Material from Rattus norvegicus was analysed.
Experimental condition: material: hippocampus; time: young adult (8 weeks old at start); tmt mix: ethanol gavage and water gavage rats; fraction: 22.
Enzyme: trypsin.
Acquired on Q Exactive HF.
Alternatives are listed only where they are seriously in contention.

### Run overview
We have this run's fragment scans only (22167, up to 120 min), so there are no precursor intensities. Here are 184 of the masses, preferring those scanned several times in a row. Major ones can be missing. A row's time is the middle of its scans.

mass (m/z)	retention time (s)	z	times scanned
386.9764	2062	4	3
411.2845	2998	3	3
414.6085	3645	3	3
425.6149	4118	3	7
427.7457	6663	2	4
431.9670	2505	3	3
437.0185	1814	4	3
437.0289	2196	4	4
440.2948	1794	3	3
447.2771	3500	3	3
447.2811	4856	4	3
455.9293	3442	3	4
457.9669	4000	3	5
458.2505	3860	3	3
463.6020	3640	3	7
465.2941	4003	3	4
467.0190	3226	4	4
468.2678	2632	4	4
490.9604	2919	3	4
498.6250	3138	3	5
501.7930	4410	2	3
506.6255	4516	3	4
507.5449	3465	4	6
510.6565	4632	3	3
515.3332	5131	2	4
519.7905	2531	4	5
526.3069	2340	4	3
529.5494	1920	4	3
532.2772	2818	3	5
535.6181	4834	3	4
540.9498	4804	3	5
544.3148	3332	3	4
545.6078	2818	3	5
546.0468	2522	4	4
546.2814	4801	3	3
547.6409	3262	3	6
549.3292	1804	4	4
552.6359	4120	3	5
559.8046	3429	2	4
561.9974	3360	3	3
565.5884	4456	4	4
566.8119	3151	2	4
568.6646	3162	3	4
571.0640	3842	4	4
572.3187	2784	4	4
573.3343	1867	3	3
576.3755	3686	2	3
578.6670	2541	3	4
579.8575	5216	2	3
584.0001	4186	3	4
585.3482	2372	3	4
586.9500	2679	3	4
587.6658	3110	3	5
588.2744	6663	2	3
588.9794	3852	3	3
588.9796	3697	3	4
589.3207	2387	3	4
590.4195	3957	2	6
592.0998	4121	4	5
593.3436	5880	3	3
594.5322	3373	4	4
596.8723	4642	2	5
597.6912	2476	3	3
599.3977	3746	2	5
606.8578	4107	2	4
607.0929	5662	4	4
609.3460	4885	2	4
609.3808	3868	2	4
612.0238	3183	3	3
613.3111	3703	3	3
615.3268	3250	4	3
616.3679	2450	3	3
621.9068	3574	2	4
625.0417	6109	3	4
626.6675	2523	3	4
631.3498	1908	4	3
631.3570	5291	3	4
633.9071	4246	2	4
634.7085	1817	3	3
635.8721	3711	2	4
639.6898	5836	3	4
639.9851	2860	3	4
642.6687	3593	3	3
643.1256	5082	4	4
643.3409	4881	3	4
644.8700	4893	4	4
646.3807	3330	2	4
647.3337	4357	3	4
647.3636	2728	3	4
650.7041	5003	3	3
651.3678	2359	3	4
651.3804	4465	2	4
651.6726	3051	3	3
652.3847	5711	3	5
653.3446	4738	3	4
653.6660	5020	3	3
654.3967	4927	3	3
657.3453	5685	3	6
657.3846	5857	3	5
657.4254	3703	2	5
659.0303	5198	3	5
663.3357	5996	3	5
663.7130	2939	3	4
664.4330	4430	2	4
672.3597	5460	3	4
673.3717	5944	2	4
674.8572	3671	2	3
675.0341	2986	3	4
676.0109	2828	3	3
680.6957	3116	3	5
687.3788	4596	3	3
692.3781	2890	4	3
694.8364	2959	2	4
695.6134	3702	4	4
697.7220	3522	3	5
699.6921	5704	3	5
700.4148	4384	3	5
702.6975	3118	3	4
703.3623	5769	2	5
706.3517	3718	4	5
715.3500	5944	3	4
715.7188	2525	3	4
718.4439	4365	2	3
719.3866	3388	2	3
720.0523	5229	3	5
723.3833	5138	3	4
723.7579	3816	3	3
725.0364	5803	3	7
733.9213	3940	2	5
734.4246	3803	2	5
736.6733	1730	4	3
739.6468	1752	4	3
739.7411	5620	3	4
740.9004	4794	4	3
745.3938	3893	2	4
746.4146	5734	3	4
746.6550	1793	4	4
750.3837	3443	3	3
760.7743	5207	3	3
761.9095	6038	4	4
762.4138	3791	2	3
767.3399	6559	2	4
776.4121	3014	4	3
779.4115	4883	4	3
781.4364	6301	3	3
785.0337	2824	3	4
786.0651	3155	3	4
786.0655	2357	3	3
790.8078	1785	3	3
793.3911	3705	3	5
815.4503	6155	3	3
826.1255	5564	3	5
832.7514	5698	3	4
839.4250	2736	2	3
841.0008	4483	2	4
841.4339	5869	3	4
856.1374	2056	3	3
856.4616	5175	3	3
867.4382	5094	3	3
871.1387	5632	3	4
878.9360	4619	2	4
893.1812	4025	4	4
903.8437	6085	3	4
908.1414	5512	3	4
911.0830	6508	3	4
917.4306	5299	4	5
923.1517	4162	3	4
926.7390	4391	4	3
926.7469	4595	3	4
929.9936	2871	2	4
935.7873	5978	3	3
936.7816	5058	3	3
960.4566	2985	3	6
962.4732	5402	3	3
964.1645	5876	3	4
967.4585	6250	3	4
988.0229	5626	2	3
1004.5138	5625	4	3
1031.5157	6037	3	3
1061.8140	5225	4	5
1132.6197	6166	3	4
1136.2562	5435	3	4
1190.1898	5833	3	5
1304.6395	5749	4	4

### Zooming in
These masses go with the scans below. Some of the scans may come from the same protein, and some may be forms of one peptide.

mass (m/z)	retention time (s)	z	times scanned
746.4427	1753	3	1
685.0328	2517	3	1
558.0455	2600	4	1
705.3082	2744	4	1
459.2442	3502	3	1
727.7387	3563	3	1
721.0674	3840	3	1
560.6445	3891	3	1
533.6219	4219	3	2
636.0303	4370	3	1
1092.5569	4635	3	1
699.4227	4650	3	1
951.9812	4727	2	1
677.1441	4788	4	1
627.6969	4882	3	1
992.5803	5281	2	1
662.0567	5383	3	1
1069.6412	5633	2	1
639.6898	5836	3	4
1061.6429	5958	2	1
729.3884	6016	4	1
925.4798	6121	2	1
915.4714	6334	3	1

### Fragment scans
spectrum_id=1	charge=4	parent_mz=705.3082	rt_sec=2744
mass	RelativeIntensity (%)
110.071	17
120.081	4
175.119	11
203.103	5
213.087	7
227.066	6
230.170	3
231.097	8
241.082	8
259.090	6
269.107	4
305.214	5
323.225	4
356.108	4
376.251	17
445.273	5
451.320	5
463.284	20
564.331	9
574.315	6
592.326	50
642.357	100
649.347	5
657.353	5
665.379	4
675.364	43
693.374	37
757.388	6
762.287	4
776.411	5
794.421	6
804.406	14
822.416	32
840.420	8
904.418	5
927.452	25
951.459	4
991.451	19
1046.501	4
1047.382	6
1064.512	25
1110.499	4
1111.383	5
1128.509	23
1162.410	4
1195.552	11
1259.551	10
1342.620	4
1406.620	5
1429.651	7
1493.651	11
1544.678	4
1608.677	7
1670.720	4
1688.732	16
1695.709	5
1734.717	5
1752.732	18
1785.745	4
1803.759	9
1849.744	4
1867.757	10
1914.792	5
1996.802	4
Top hit: [TMTpro]-ASETEEN[Deamidated]GSDSFMHSM[Oxidation]DPQLER (0.90)
Peak labels:
642.36 y5
592.33 b3
675.36 b4-H2O
693.37 b4
822.42 b5
1064.51 y9-CH4SO
927.45 y8-CH4SO
1128.51 y9
463.28 b2
991.45 y8
1752.73 y15
376.25 b1
110.07 H immonium
1688.73 y15-CH4SO
804.41 b5-H2O
1493.65 y12
1195.55 y10-CH4SO
175.12 y1
1867.76 y16
1259.55 y10
564.33 a3
1803.76 y16-CH4SO
231.10 int ET
840.42 y7-CH4SO
241.08 int EE-H2O
1608.68 y13
213.09 int DP
1429.65 y12-CH4SO
574.32 b3-H2O
259.09 int EE
757.39 y6
794.42 a5
445.27 b2-H2O
305.21 whole tag
904.42 y7
1734.72 y15-H2O
1695.71 y14
203.10 int ET-CO
1406.62 y11
1914.79 b15
1544.68 y13-CH4SO
665.38 a4
1342.62 y11-CH4SO
1849.74 y16-H2O
120.08 F immonium
269.11 int MH
951.46 b6
1996.80 y17
1110.50 y9-H2O

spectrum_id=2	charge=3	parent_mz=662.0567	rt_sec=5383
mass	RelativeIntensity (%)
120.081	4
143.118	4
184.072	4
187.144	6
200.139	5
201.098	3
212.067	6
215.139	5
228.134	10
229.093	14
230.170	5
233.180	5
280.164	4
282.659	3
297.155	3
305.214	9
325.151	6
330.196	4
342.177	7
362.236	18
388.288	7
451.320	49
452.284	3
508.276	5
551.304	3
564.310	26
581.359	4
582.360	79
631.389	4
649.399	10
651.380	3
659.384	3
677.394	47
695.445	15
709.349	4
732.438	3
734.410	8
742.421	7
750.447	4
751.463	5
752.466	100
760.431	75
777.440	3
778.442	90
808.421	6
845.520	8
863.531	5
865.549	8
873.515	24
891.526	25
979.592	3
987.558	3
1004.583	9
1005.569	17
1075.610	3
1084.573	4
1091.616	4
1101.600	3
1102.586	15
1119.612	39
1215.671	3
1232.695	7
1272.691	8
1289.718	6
Top hit: [TMTpro]-GW[Oxidation]LTINNIGIMK[TMTpro] (0.90)
Peak labels:
752.47 y4
778.44 b4
582.36 y2
760.43 b4-H2O
451.32 y1
677.39 b3
1119.61 b7
564.31 b2
891.53 b5
873.52 b5-H2O
362.24 b1
1005.57 b6
1102.59 b7-NH3
695.45 y3
229.09 int NN
228.13 int IN
649.40 a3
305.21 whole tag
1272.69 b9-NH3
865.55 y5
342.18 int INN
1232.70 b8
187.14 int LT-CO
1289.72 b9
863.53 a5
215.14 int LT
200.14 int IN-CO
750.45 a4
1091.62 a7
659.38 b3-H2O
979.59 y6
201.10 int NN-CO
1101.60 b7-H2O
1215.67 b8-NH3
987.56 b6-H2O

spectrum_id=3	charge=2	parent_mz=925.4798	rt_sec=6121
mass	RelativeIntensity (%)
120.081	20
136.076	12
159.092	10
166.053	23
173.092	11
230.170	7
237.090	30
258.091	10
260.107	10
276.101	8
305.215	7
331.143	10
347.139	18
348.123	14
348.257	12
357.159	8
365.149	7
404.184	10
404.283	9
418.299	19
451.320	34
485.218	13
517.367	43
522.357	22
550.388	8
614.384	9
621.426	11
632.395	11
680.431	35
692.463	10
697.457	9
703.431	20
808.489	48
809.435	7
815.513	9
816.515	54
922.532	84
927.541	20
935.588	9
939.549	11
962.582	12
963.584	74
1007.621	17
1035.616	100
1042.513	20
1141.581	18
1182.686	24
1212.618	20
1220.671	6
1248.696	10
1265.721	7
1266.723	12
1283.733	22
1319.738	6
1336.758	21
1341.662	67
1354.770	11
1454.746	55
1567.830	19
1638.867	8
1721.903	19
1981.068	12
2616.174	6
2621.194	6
Top hit: [TMTpro]-LVYQNIFTAMQAM[Oxidation] (0.99)
Peak labels:
1035.62 b6
922.53 b5
808.49 b4
517.37 b2
680.43 b3
237.09 y2
1182.69 b7
166.05 y1
1283.73 b8
1336.76 b9-H2O
120.08 F immonium
418.30 b1
347.14 y3-H2O
1007.62 a6
348.12 y3-NH3
136.08 Y immonium
173.09 y2-CH4SO
1354.77 b9
260.11 int MQ
331.14 int AMQ
1265.72 b8-H2O
365.15 y3
305.22 whole tag

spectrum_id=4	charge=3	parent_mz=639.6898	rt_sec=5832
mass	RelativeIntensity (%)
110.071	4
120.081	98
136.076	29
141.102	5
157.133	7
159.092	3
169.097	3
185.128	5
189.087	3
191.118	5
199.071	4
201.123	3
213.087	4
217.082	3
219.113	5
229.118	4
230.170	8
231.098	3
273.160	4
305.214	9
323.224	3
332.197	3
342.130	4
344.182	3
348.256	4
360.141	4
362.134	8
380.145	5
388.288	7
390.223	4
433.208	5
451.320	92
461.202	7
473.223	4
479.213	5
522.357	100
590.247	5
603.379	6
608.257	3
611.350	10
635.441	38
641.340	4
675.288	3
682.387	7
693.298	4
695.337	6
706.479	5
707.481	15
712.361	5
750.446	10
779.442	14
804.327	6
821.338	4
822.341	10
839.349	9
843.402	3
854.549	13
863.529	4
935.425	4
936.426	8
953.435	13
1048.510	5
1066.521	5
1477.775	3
Top hit: none found

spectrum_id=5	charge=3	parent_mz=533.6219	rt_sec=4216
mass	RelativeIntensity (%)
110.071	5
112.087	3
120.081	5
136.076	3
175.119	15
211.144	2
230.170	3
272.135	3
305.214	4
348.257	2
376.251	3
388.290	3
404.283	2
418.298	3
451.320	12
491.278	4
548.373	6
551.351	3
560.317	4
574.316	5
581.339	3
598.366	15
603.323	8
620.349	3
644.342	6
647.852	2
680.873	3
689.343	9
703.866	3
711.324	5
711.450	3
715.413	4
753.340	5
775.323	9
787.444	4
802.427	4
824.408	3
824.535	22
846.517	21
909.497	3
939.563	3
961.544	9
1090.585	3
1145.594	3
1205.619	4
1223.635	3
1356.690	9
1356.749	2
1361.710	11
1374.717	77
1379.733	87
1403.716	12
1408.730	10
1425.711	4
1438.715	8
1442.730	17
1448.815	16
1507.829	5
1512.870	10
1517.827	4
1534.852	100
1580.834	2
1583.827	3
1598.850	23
Top hit: [TMTpro]-GM[Oxidation]EDLIPLVNR with a sodium ion in place of a proton (+21.982 Da); the site is not settled (0.40)
Peak labels:
1598.85 parent
824.54 y7
175.12 y1
598.37 y5
775.32 b4
961.54 y8
711.32 b4-CH4SO
574.32 b3-CH4SO
305.21 whole tag
711.45 y6
112.09 R-NH3 immonium
581.34 y5-NH3
272.14 y2-NH3
1090.59 y9
824.41 b5-CH4SO

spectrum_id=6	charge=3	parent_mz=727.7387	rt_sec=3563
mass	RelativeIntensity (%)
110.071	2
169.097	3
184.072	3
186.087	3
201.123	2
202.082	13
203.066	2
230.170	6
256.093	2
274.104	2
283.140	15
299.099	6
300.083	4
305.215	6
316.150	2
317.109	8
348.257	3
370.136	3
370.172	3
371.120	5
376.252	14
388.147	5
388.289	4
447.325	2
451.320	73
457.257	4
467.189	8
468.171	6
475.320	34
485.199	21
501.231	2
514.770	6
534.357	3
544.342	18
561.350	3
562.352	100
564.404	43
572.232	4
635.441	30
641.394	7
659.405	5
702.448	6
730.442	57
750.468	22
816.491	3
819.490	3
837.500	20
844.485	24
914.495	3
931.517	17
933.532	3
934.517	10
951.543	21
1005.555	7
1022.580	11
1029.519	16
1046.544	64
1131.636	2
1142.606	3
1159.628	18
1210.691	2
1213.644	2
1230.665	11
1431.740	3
Top hit: [TMTpro]-AVSPANSDLANSDALK[TMTpro] (0.99)
Peak labels:
562.35 b3
451.32 y1
1046.54 b8
730.44 b5
564.40 y2
475.32 b2
635.44 y3
844.49 b6
750.47 y4
485.20 int PANSD
951.54 y6
837.50 y5
1159.63 b9
544.34 b3-H2O
931.52 b7
1029.52 b8-NH3
283.14 int PAN
376.25 b1
202.08 int NS
1022.58 y7
1230.67 b10
934.52 y6-NH3
317.11 int NSD
1005.56 y7-NH3
641.39 b4-H2O
299.10 int NSD-H2O
305.22 whole tag
702.45 a5
388.15 int ANSD
659.41 b4
370.17 int SPAN
1431.74 b12
184.07 int NS-H2O
819.49 y5-H2O
1142.61 b9-NH3
914.50 b7-NH3
186.09 int AN
169.10 int PA
816.49 a6
933.53 y6-H2O
348.26 a1
534.36 a3
203.07 int SD
447.33 a2
274.10 int SDA
1213.64 b10-NH3
1131.64 a9
316.15 int SDL
256.09 int SDA-H2O

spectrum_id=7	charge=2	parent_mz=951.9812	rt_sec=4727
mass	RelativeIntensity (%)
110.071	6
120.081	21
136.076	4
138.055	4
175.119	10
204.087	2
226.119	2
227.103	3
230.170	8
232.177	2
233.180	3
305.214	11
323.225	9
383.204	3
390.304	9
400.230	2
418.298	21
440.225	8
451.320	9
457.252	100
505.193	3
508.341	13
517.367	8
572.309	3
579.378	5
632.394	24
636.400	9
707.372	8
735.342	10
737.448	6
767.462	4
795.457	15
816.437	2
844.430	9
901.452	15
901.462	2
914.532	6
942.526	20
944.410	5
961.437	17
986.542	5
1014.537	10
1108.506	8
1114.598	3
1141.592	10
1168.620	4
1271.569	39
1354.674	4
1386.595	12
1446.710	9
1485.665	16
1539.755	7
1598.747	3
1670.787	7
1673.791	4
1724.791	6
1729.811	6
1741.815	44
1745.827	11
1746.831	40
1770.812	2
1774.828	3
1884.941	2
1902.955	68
Top hit: [TMTpro]-LVDYFPEYDGPQR (0.99)
Peak labels:
457.25 y4
1902.96 parent
1271.57 y10
632.39 b3
418.30 b1
120.08 F immonium
942.53 b5
961.44 y8
1485.67 y12
795.46 b4
1386.60 y11
305.21 whole tag
735.34 y6
175.12 y1
390.30 a1
1446.71 b9
440.23 y4-NH3
517.37 b2
1108.51 y9
914.53 a5
944.41 y8-NH3
767.46 a4
136.08 Y immonium
1168.62 b7
383.20 y3-NH3
505.19 int PEYD
227.10 int PE
226.12 int PQ
400.23 y3

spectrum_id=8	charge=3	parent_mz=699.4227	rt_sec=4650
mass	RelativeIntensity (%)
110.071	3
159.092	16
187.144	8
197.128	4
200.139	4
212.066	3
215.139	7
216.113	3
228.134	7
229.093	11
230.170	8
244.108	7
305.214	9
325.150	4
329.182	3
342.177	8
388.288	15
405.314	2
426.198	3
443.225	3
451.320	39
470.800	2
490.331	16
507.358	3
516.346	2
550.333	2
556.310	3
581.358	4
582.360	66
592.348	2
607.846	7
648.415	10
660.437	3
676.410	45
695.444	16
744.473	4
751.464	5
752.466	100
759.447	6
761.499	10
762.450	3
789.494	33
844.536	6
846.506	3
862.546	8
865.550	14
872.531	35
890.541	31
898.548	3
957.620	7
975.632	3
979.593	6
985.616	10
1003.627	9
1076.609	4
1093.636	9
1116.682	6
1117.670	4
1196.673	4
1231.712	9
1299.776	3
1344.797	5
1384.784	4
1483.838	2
Relative to scan 2, the neutral mass is about 112.10 Da heavier. Recurring here: scan 2's y1, y2, y3, y4, y5 and y6. Moved by the same mass: that scan's b2 to 676.41 (b3 here), b3 to 789.49 (b4 here), b4 to 890.54 (b5 here), b5 to 1003.63 (b6 here), b6 to 1117.67 (b7 here).
Top hit: K[TMTpro]GWLTINNIGIMK[TMTpro] (0.98)
Peak labels:
752.47 y4
582.36 y2
676.41 b3
451.32 y1
872.53 b5-H2O
789.49 b4
890.54 b5
695.44 y3
159.09 W immonium
490.33 b2
865.55 y5
229.09 int NN
985.62 b6-H2O
761.50 a4
648.42 a3
305.21 whole tag
1231.71 b8
1003.63 b6
1093.64 y7
187.14 int LT-CO
862.55 a5
342.18 int INN
215.14 int LT
228.13 int IN
244.11 int GW
607.85 b8-NH3++
979.59 y6
1344.80 b9
197.13 int LT-H2O
1117.67 b7
1076.61 y7-NH3
1384.78 b10-NH3
200.14 int IN-CO
975.63 a6
329.18 int TIN
216.11 int GW-CO
443.23 int TINN
550.33 b7-H2O++
405.31 a1

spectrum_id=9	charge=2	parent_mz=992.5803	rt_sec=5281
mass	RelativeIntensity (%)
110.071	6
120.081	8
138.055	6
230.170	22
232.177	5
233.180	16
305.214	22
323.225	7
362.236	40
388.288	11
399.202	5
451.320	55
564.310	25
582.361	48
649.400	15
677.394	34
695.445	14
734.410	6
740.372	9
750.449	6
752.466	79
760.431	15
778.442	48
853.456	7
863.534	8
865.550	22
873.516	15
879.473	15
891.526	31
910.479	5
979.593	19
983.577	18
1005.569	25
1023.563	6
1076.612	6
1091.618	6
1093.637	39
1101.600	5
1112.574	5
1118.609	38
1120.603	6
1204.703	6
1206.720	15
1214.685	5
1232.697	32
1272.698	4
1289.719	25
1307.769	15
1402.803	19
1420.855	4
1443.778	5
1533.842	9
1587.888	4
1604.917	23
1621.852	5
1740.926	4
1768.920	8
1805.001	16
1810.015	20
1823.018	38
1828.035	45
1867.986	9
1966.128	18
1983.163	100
Same neutral mass as scan 2, in a different charge state, but 2 min earlier. The peaks in common include scan 2's b8, b9, y1, y2, y3, y4, y5 and y6.
Top hit: [TMTpro]-GW[Oxidation]LTINNIGIMK[TMTpro] (0.90)
Peak labels:
752.47 y4
451.32 y1
778.44 b4
582.36 y2
362.24 b1
1093.64 y7
677.39 b3
1232.70 b8
891.53 b5
564.31 b2
1005.57 b6
1289.72 b9
1604.92 y11-H2O
305.21 whole tag
865.55 y5
979.59 y6
1402.80 b10
983.58 parent-H2O++
760.43 b4-H2O
1206.72 y8
873.52 b5-H2O
1307.77 y9
649.40 a3
695.45 y3
1533.84 b11
863.53 a5
1204.70 a8
750.45 a4
1076.61 y7-NH3
399.20 int NNIG
1101.60 b7-H2O
1214.69 b8-H2O
1272.70 b9-NH3
1420.86 y10

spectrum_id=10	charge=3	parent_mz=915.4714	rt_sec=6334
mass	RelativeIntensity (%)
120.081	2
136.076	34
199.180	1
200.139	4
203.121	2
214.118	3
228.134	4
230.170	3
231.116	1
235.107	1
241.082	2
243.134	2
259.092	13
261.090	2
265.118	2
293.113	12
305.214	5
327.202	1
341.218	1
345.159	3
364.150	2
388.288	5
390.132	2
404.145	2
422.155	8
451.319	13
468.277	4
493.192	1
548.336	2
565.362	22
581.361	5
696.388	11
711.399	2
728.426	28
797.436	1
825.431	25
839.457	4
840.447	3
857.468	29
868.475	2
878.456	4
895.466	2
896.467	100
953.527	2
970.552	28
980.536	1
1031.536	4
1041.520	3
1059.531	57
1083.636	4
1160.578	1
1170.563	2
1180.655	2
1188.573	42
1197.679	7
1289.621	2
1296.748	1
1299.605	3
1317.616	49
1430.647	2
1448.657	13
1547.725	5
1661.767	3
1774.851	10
Top hit: [TMTpro]-YLDEAYEEMVNIIEYNK[TMTpro] (0.99)
Peak labels:
896.47 b5
1059.53 b6
1317.62 b8
1188.57 b7
136.08 Y immonium
857.47 y4
970.55 y5
728.43 y3
825.43 b4
565.36 y2
451.32 y1
259.09 int EE
1448.66 b9
293.11 int YE
696.39 b3
1774.85 b12
422.16 int YEE
1197.68 y7
1547.73 b10
305.21 whole tag
581.36 b2
200.14 int NI-CO
468.28 b1
1031.54 a6
839.46 y4-H2O
878.46 b5-H2O
1083.64 y6
228.13 int NI
214.12 int VN
1661.77 b11
1041.52 b6-H2O
345.16 int MVN
1299.61 b8-H2O
840.45 y4-NH3
241.08 int EE-H2O
953.53 y5-NH3
868.48 a5
243.13 int IE
548.34 y2-NH3
203.12 int MV-CO
711.40 y3-NH3
265.12 int YE-CO
1170.56 b7-H2O
364.15 int EAY
404.15 int YEE-H2O
1289.62 a8
1180.66 y7-NH3
1430.65 b9-H2O
390.13 int EEM
261.09 int EM
327.20 int VNI
1296.75 y8
797.44 a4
341.22 int NII
1160.58 a7
231.12 int MV
235.11 int AY
493.19 int EAYE

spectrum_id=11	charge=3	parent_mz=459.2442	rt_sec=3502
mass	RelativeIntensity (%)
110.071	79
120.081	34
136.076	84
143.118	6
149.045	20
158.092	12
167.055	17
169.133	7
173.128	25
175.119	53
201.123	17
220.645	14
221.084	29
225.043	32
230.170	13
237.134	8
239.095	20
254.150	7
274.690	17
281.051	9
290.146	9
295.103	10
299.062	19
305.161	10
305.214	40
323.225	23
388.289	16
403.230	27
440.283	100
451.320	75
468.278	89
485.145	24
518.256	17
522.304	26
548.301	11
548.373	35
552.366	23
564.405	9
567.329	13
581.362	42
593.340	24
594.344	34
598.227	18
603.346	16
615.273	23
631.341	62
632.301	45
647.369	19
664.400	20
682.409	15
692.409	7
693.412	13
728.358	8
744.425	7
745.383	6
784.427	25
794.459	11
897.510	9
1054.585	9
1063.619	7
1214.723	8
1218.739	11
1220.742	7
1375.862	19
Top hit: [TMTpro]-YYLNDLDR (0.99)
Peak labels:
440.28 a1
468.28 b1
136.08 Y immonium
631.34 b2
175.12 y1
632.30 y5
305.21 whole tag
403.23 y3
615.27 y5-NH3
518.26 y4
603.35 a2
158.09 y1-NH3
290.15 y2
728.36 y6-NH3
744.43 b3
745.38 y6

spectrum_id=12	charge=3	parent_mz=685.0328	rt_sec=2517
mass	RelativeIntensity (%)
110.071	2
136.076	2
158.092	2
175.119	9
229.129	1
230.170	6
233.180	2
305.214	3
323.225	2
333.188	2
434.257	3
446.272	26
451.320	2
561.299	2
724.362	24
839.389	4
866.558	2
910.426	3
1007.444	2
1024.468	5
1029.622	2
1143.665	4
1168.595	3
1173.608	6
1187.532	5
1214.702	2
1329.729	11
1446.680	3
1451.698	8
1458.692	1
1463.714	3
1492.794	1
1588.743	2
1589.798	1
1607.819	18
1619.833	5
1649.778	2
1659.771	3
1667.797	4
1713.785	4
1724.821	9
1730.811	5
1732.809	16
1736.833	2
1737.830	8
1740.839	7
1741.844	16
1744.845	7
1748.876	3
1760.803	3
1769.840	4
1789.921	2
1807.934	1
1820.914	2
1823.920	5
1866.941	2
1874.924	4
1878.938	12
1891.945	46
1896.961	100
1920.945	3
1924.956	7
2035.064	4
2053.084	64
Top hit: [TMTpro]-EK[TMTpro]YNADYDLSAR (0.99)
Peak labels:
2053.08 parent
446.27 y4
724.36 y6
1607.82 b8
1329.73 b6
175.12 y1
1187.53 y10
1024.47 y9
1619.83 y11
839.39 y7
1143.67 b4
910.43 y8
434.26 b1
305.21 whole tag
158.09 y1-NH3
1029.62 b3
136.08 Y immonium
1214.70 b5
561.30 y5
866.56 b2
1789.92 b10-H2O
1007.44 y9-NH3
333.19 y3
1807.93 b10
1589.80 b8-H2O
1492.79 b7
229.13 y2-NH3

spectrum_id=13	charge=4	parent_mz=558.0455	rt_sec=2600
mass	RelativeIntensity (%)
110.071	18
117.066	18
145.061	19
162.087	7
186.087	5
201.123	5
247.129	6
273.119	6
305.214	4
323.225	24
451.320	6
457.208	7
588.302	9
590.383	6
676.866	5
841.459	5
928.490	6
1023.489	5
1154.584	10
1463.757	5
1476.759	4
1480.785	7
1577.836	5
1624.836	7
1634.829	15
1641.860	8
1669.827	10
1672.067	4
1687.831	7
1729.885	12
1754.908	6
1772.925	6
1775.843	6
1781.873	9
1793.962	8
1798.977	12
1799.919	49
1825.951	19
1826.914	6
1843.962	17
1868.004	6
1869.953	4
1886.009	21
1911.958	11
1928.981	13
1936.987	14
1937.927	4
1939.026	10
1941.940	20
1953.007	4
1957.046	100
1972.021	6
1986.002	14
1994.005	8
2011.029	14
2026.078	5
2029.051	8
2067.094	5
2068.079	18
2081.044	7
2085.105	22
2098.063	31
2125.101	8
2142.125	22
Top hit: [TMTpro]-SGQASPSRPESPRPPFDL (0.90)
Peak labels:
2098.06 b17
1634.83 y15-H2O
1154.58 y10
588.30 y5
1641.86 b13
1624.84 b13-NH3
2081.04 b17-NH3
247.13 y2
928.49 y8
841.46 y7
1476.76 y13-H2O
305.21 whole tag

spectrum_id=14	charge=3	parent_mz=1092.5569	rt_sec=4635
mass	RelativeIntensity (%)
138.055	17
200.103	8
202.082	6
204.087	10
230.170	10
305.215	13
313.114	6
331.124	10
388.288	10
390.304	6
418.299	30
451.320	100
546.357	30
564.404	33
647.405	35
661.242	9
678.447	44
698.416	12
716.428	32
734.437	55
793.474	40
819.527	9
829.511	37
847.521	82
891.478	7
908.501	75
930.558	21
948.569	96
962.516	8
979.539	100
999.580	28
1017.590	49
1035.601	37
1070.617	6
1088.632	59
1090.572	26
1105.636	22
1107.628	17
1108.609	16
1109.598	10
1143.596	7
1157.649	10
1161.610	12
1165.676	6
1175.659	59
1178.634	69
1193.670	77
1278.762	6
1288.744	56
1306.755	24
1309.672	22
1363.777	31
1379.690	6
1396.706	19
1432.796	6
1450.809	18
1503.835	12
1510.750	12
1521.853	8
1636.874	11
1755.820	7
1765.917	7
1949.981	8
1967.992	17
Top hit: [TMTpro]-IQTSLTSASLGSADENSMAQADDNLK[TMTpro] (0.99)
Peak labels:
451.32 y1
979.54 y6
948.57 b6
847.52 b5
1193.67 b9
908.50 y5
1178.63 y8
1088.63 b8-H2O
1175.66 b9-H2O
1288.74 b10-H2O
734.44 b4
1017.59 b7-H2O
678.45 y3
793.47 y4
829.51 b5-H2O
1035.60 b7
647.41 b3
564.40 y2
716.43 b4-H2O
1363.78 b11
546.36 b2
418.30 b1
1090.57 y7-NH3
1306.76 b10
1309.67 y9
930.56 b6-H2O
1396.71 y10
1450.81 b12
305.22 whole tag
1510.75 y11
1503.84 b13-H2O
1161.61 y8-NH3
1636.87 b14
331.12 int ENS
819.53 a5
200.10 int AQ
962.52 y6-NH3
1521.85 b13
1765.92 b15
891.48 y5-NH3
202.08 int NS
1278.76 a10
313.11 int ENS-H2O
1379.69 y10-NH3
1165.68 a9
390.30 a1
1432.80 b12-H2O

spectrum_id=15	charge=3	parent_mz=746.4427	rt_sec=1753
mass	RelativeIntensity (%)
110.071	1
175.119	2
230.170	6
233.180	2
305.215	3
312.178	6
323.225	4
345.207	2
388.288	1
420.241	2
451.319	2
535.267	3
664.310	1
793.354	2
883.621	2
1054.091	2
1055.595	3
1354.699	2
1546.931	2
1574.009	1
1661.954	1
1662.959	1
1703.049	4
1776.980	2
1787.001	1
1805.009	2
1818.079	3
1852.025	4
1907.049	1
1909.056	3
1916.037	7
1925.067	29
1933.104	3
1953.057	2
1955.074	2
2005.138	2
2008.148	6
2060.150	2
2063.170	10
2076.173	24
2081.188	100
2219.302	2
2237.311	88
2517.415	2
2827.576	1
Top hit: [TMTpro]-DDEEK[TMTpro]EK[TMTpro]K[TMTpro] (0.90)
Peak labels:
2237.31 parent
1703.05 y6
1818.08 y7
535.27 b2
305.22 whole tag
451.32 y1
1354.70 b6
793.35 b4
420.24 b1
883.62 y2
1787.00 b7
1574.01 y5
664.31 b3

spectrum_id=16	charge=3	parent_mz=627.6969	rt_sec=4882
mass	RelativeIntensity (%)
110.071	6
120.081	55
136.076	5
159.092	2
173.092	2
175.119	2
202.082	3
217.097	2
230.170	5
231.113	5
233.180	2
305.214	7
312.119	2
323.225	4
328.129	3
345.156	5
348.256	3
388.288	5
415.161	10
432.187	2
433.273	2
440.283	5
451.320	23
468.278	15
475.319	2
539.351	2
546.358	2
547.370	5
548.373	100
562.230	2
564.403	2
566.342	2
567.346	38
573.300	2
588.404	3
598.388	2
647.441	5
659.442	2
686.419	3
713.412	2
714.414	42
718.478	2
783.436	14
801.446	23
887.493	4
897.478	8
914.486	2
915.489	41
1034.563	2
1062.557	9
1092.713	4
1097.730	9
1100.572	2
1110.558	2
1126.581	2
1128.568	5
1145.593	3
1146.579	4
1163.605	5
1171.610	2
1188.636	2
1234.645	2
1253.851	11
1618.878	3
Top hit: [TMTpro]-YVFSNFTAVPK[TMTpro] (0.99)
Peak labels:
548.37 y2
120.08 F immonium
714.41 b3
915.49 b5
567.35 b2
451.32 y1
801.45 b4
468.28 b1
783.44 b4-H2O
1062.56 b6
897.48 b5-H2O
305.21 whole tag
440.28 a1
1163.61 b7
647.44 y3
136.08 Y immonium
887.49 a5
1146.58 b7-NH3
686.42 a3
202.08 int SN
1145.59 b7-H2O
718.48 y4
1234.65 b8
173.09 int TA
1034.56 a6
539.35 a2

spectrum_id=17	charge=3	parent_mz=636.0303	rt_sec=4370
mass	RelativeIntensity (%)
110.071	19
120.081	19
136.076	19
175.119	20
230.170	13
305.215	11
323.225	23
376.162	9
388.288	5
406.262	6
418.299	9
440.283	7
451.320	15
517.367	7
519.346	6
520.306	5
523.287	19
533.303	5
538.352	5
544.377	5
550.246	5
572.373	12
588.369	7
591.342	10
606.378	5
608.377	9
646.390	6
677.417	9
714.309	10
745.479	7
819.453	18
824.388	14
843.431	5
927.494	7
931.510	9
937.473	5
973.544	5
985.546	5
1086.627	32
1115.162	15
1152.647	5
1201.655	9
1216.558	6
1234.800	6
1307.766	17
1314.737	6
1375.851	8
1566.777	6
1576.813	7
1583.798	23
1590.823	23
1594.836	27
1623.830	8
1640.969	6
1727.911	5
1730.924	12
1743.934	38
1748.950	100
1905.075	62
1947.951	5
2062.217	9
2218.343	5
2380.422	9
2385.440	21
Top hit: not identified

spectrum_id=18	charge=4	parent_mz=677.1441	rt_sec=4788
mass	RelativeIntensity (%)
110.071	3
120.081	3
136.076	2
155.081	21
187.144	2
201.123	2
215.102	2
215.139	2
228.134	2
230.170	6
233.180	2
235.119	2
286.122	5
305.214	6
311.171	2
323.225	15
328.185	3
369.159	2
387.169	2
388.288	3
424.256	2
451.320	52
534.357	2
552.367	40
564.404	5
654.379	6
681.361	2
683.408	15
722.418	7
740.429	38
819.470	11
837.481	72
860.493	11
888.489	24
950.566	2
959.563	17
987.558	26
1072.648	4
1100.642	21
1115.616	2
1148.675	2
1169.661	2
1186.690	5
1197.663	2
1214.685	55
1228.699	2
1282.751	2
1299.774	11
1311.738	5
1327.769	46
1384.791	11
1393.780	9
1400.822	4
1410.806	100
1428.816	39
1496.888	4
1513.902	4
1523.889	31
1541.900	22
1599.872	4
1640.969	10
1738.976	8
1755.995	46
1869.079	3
Top hit: [TMTpro]-VYSPHVLNLTLVDLPGMTK[TMTpro] (0.99)
Peak labels:
1410.81 b10-H2O
837.48 y5
1214.69 b8
451.32 y1
1327.77 b9
1756.00 b13
552.37 y2
1428.82 b10
740.43 y4
1523.89 b11-H2O
987.56 b6
888.49 b5
1541.90 b11
1100.64 b7
155.08 int PG
959.56 a6
683.41 y3
819.47 y5-H2O
1299.77 a9
860.49 a5
1640.97 b12
1738.98 b13-NH3
722.42 y4-H2O
654.38 b3
305.21 whole tag
1186.69 a8
286.12 int PGM
1072.65 a7
1513.90 a11
1400.82 a10
328.19 int LVD
1869.08 b14
110.07 H immonium
136.08 Y immonium
387.17 int PGMT
950.57 y6
534.36 y2-H2O
235.12 int PH
228.13 int LN
187.14 int LT-CO
215.14 int LT
1197.66 b8-NH3
215.10 int VD

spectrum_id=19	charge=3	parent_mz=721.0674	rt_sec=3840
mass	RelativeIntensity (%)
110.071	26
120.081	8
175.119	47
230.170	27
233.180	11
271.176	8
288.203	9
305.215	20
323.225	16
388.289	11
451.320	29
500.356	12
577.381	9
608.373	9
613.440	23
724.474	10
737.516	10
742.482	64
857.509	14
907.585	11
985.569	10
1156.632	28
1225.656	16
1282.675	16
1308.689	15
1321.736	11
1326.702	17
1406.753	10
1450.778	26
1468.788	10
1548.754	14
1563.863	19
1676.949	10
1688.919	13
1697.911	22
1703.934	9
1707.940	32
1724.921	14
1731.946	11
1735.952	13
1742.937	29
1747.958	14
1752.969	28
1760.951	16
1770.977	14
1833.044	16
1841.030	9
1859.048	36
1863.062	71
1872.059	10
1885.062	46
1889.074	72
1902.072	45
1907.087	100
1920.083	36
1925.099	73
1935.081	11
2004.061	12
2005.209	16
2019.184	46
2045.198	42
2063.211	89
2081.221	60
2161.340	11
Top hit: [TMTpro]-K[TMTpro]TS[Phospho]GNQDEILVIR (0.98)
Peak labels:
742.48 y6
175.12 y1
1156.63 y10
1450.78 b8-H3PO4
613.44 y5
305.22 whole tag
1563.86 b9-H3PO4
1326.70 y12-H3PO4
1225.66 y11-H3PO4
1548.75 b8
857.51 y7
500.36 y4
907.59 b3-H3PO4
1321.74 b7-H3PO4
985.57 y8
737.52 b1
724.47 y6-H2O
1676.95 b10-H3PO4
288.20 y2
271.18 y2-NH3

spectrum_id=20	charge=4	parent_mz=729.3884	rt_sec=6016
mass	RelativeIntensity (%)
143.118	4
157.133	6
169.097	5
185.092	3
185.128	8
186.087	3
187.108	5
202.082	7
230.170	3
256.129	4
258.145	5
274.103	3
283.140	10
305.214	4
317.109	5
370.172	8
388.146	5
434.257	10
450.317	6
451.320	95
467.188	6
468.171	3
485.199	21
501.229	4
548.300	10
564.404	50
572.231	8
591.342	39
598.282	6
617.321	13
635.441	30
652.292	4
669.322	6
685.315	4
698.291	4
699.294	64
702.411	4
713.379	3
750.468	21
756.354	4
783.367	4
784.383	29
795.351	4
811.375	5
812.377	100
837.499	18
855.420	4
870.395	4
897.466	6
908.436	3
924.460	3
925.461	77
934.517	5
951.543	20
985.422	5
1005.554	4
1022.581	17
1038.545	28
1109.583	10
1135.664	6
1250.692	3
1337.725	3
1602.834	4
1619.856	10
Relative to scan 6, the neutral mass is about 733.33 Da heavier. The peaks in common include scan 6's y1, y2, y3, y4, y5, y6 and y7. Shifted by that mass: that scan's b1 to 1109.58 (b7 here).
Top hit: [TMTpro]-ENC[Trioxidation]LILAVSPANSDLANSDALK[TMTpro] (0.90)
Peak labels:
812.38 b4
451.32 y1
925.46 b5
699.29 b3
564.40 y2
635.44 y3
784.38 a4
1038.55 b6
485.20 int PANSD
750.47 y4
951.54 y6
837.50 y5
1022.58 y7
548.30 b2
1619.86 y13
283.14 int PAN
1109.58 b7
434.26 b1
370.17 int SPAN
185.13 int LA
202.08 int NS
897.47 a5
598.28 int PANSDL
1135.66 y8
157.13 int LA-CO
317.11 int NSD
187.11 int VS
169.10 int PA
258.15 int AVS
388.15 int ANSD
934.52 y6-NH3
305.21 whole tag
1602.83 y13-NH3
1005.55 y7-NH3
256.13 int SPA
795.35 b4-NH3
186.09 int AN
908.44 b5-NH3
1250.69 y9
1337.73 y10
185.09 int SP
274.10 int SDA

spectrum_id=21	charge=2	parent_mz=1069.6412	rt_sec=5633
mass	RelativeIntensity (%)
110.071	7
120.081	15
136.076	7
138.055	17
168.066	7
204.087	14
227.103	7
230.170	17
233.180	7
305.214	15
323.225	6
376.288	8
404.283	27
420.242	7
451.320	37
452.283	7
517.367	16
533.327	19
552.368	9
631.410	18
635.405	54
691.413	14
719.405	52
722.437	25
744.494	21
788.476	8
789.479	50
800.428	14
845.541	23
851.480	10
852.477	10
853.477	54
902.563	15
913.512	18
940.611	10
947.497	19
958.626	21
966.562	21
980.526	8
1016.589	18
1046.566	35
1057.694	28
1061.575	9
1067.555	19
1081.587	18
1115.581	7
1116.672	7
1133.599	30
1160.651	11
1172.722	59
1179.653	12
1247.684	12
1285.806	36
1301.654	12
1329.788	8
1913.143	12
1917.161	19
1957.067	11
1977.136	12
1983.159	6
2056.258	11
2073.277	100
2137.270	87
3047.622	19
Top hit: [TMTpro]-VLNLTLVDLPGM[Oxidation]TK[TMTpro] (0.55) / [TMTpro]-VLNLTLVDLP[Oxidation]GMTK[TMTpro] (0.45)
Peak labels for the first candidate:
1172.72 b8
635.41 y3-CH4SO
853.48 y5
789.48 y5-CH4SO
451.32 y1
1285.81 b9
1057.69 b7
404.28 b1
845.54 b5
966.56 y6
958.63 b6
744.49 b4
631.41 b3
1081.59 y7
517.37 b2
902.56 y6-CH4SO
305.21 whole tag
940.61 b6-H2O
552.37 y2
376.29 a1

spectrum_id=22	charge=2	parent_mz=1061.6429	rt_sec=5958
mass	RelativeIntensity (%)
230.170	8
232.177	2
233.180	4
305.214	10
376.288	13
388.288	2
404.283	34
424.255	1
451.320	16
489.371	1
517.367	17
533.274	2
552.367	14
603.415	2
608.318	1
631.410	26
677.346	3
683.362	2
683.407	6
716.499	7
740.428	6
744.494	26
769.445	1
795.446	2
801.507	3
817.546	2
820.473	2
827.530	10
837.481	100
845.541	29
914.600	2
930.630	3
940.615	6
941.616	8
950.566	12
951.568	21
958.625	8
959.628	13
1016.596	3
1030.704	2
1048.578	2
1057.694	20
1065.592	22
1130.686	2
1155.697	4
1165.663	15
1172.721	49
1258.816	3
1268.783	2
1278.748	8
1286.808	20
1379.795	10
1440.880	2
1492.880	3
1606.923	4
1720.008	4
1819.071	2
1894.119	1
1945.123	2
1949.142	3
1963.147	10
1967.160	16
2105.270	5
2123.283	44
Against scan 18, the neutral mass is about 583.28 Da lighter. Shared peaks include that scan's y1, y2, y3, y4, y5 and y6. Moved by the same mass: scan 18's b6 to 404.28 (b1 here), b7 to 517.37 (b2 here), b8 to 631.41 (b3 here), b9 to 744.49 (b4 here), b10 to 845.54 (b5 here).
Top hit: [TMTpro]-VLNLTLVDLPGMTK[TMTpro] (0.99)
Peak labels:
837.48 y5
1172.72 b8
404.28 b1
845.54 b5
631.41 b3
744.49 b4
1065.59 y7
1057.69 b7
517.37 b2
451.32 y1
552.37 y2
376.29 a1
950.57 y6
305.21 whole tag
827.53 b5-H2O
958.63 b6
716.50 a4
740.43 y4
683.41 y3
940.62 b6-H2O
1155.70 b8-NH3
930.63 a6
603.42 a3
817.55 a5
1268.78 b9-NH3
489.37 a2

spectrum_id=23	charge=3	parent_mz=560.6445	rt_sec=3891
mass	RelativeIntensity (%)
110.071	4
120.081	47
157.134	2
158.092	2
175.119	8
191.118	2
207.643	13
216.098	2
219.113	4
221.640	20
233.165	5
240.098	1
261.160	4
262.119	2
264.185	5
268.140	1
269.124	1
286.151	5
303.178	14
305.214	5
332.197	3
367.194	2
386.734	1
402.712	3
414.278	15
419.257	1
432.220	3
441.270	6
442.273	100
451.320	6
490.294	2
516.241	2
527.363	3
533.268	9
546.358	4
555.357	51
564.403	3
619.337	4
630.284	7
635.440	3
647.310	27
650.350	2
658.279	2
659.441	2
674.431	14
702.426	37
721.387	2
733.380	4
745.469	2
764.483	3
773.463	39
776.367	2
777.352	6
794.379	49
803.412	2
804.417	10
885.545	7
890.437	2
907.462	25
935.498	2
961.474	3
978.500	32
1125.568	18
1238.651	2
Top hit: [TMTpro]-HIFALFNTEQR (0.99)
Peak labels:
442.27 b1
555.36 b2
794.38 y6
120.08 F immonium
773.46 b4
702.43 b3
978.50 y8
647.31 y5
907.46 y7
221.64 b1++
1125.57 y9
414.28 a1
303.18 y2
674.43 a3
533.27 y4
175.12 y1
630.28 y5-NH3
777.35 y6-NH3
305.21 whole tag
233.17 int IF-CO
286.15 y2-NH3
110.07 H immonium
261.16 int IF
219.11 int FA
961.47 y8-NH3
527.36 a2
332.20 int IFA
432.22 y3
158.09 y1-NH3
191.12 int FA-CO
262.12 int FN
745.47 a4
516.24 y4-NH3
1238.65 y10
890.44 y7-NH3
216.10 int NT
776.37 y6-H2O

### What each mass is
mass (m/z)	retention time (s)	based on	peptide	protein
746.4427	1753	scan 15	[TMTpro]-DDEEK[TMTpro]EK[TMTpro]K[TMTpro]	Dnm1 (or a close relative)
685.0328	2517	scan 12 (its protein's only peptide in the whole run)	[TMTpro]-EK[TMTpro]YNADYDLSAR	Mtx1 (rests on one peptide)
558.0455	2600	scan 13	[TMTpro]-SGQASPSRPESPRPPFDL	Dnm1
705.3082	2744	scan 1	[TMTpro]-ASETEEN[Deamidated]GSDSFMHSM[Oxidation]DPQLER	Dnm1
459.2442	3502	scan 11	[TMTpro]-YYLNDLDR	Gnaq (or a close relative)
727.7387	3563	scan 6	[TMTpro]-AVSPANSDLANSDALK[TMTpro]	Dnm1
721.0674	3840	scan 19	[TMTpro]-K[TMTpro]TS[Phospho]GNQDEILVIR	Dnm1
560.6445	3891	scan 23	[TMTpro]-HIFALFNTEQR	Dnm1
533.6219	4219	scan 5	[TMTpro]-GM[Oxidation]EDLIPLVNR, carrying a sodium ion in place of a proton (+21.982 Da) at an undetermined site (only a guess)	Dnm1, if the peptide is right
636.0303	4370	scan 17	unknown	-
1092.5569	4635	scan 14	[TMTpro]-IQTSLTSASLGSADENSMAQADDNLK[TMTpro]	Tsc2
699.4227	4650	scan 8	K[TMTpro]GWLTINNIGIMK[TMTpro]	Dnm1
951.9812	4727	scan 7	[TMTpro]-LVDYFPEYDGPQR	Gnaq
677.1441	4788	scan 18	[TMTpro]-VYSPHVLNLTLVDLPGMTK[TMTpro]	Dnm1
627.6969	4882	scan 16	[TMTpro]-YVFSNFTAVPK[TMTpro]	Tsc2
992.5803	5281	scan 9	[TMTpro]-GW[Oxidation]LTINNIGIMK[TMTpro]	Dnm1
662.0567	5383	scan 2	[TMTpro]-GW[Oxidation]LTINNIGIMK[TMTpro]	Dnm1
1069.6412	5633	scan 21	[TMTpro]-VLNLTLVDLPGM[Oxidation]TK[TMTpro] (site uncertain)	Dnm1
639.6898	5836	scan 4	unknown	-
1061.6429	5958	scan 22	[TMTpro]-VLNLTLVDLPGMTK[TMTpro]	Dnm1
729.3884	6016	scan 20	[TMTpro]-ENC[Trioxidation]LILAVSPANSDLANSDALK[TMTpro]	Dnm1
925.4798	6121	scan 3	[TMTpro]-LVYQNIFTAMQAM[Oxidation]	Gnaq
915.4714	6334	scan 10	[TMTpro]-YLDEAYEEMVNIIEYNK[TMTpro]	Mtmr9

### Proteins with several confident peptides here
- Scans 1, 2, 6, 8, 9, 13, 15, 18, 19, 20, 21, 22 and 23: 11 peptides of Dynamin-1 (Dnm1, P21575). These scans cover residues 124-142, 167-188, 510-535, 555-562, 584-594, 636-657 and 847-864 of its 864 residues. 1 of the peptides could also come from a close relative. Scan 5 may belong here too.
- Scans 3, 7 and 11: 3 peptides of Guanine nucleotide-binding protein G(q) subunit alpha (Gnaq, P82471). These scans cover residues 78-90, 159-166 and 288-300 of its 359 residues. 1 of the peptides could also come from a close relative.
- Scans 14 and 16: 2 peptides of Tuberin (Tsc2, P49816). These scans cover residues 991-1016 and 1033-1043 of its 1809 residues.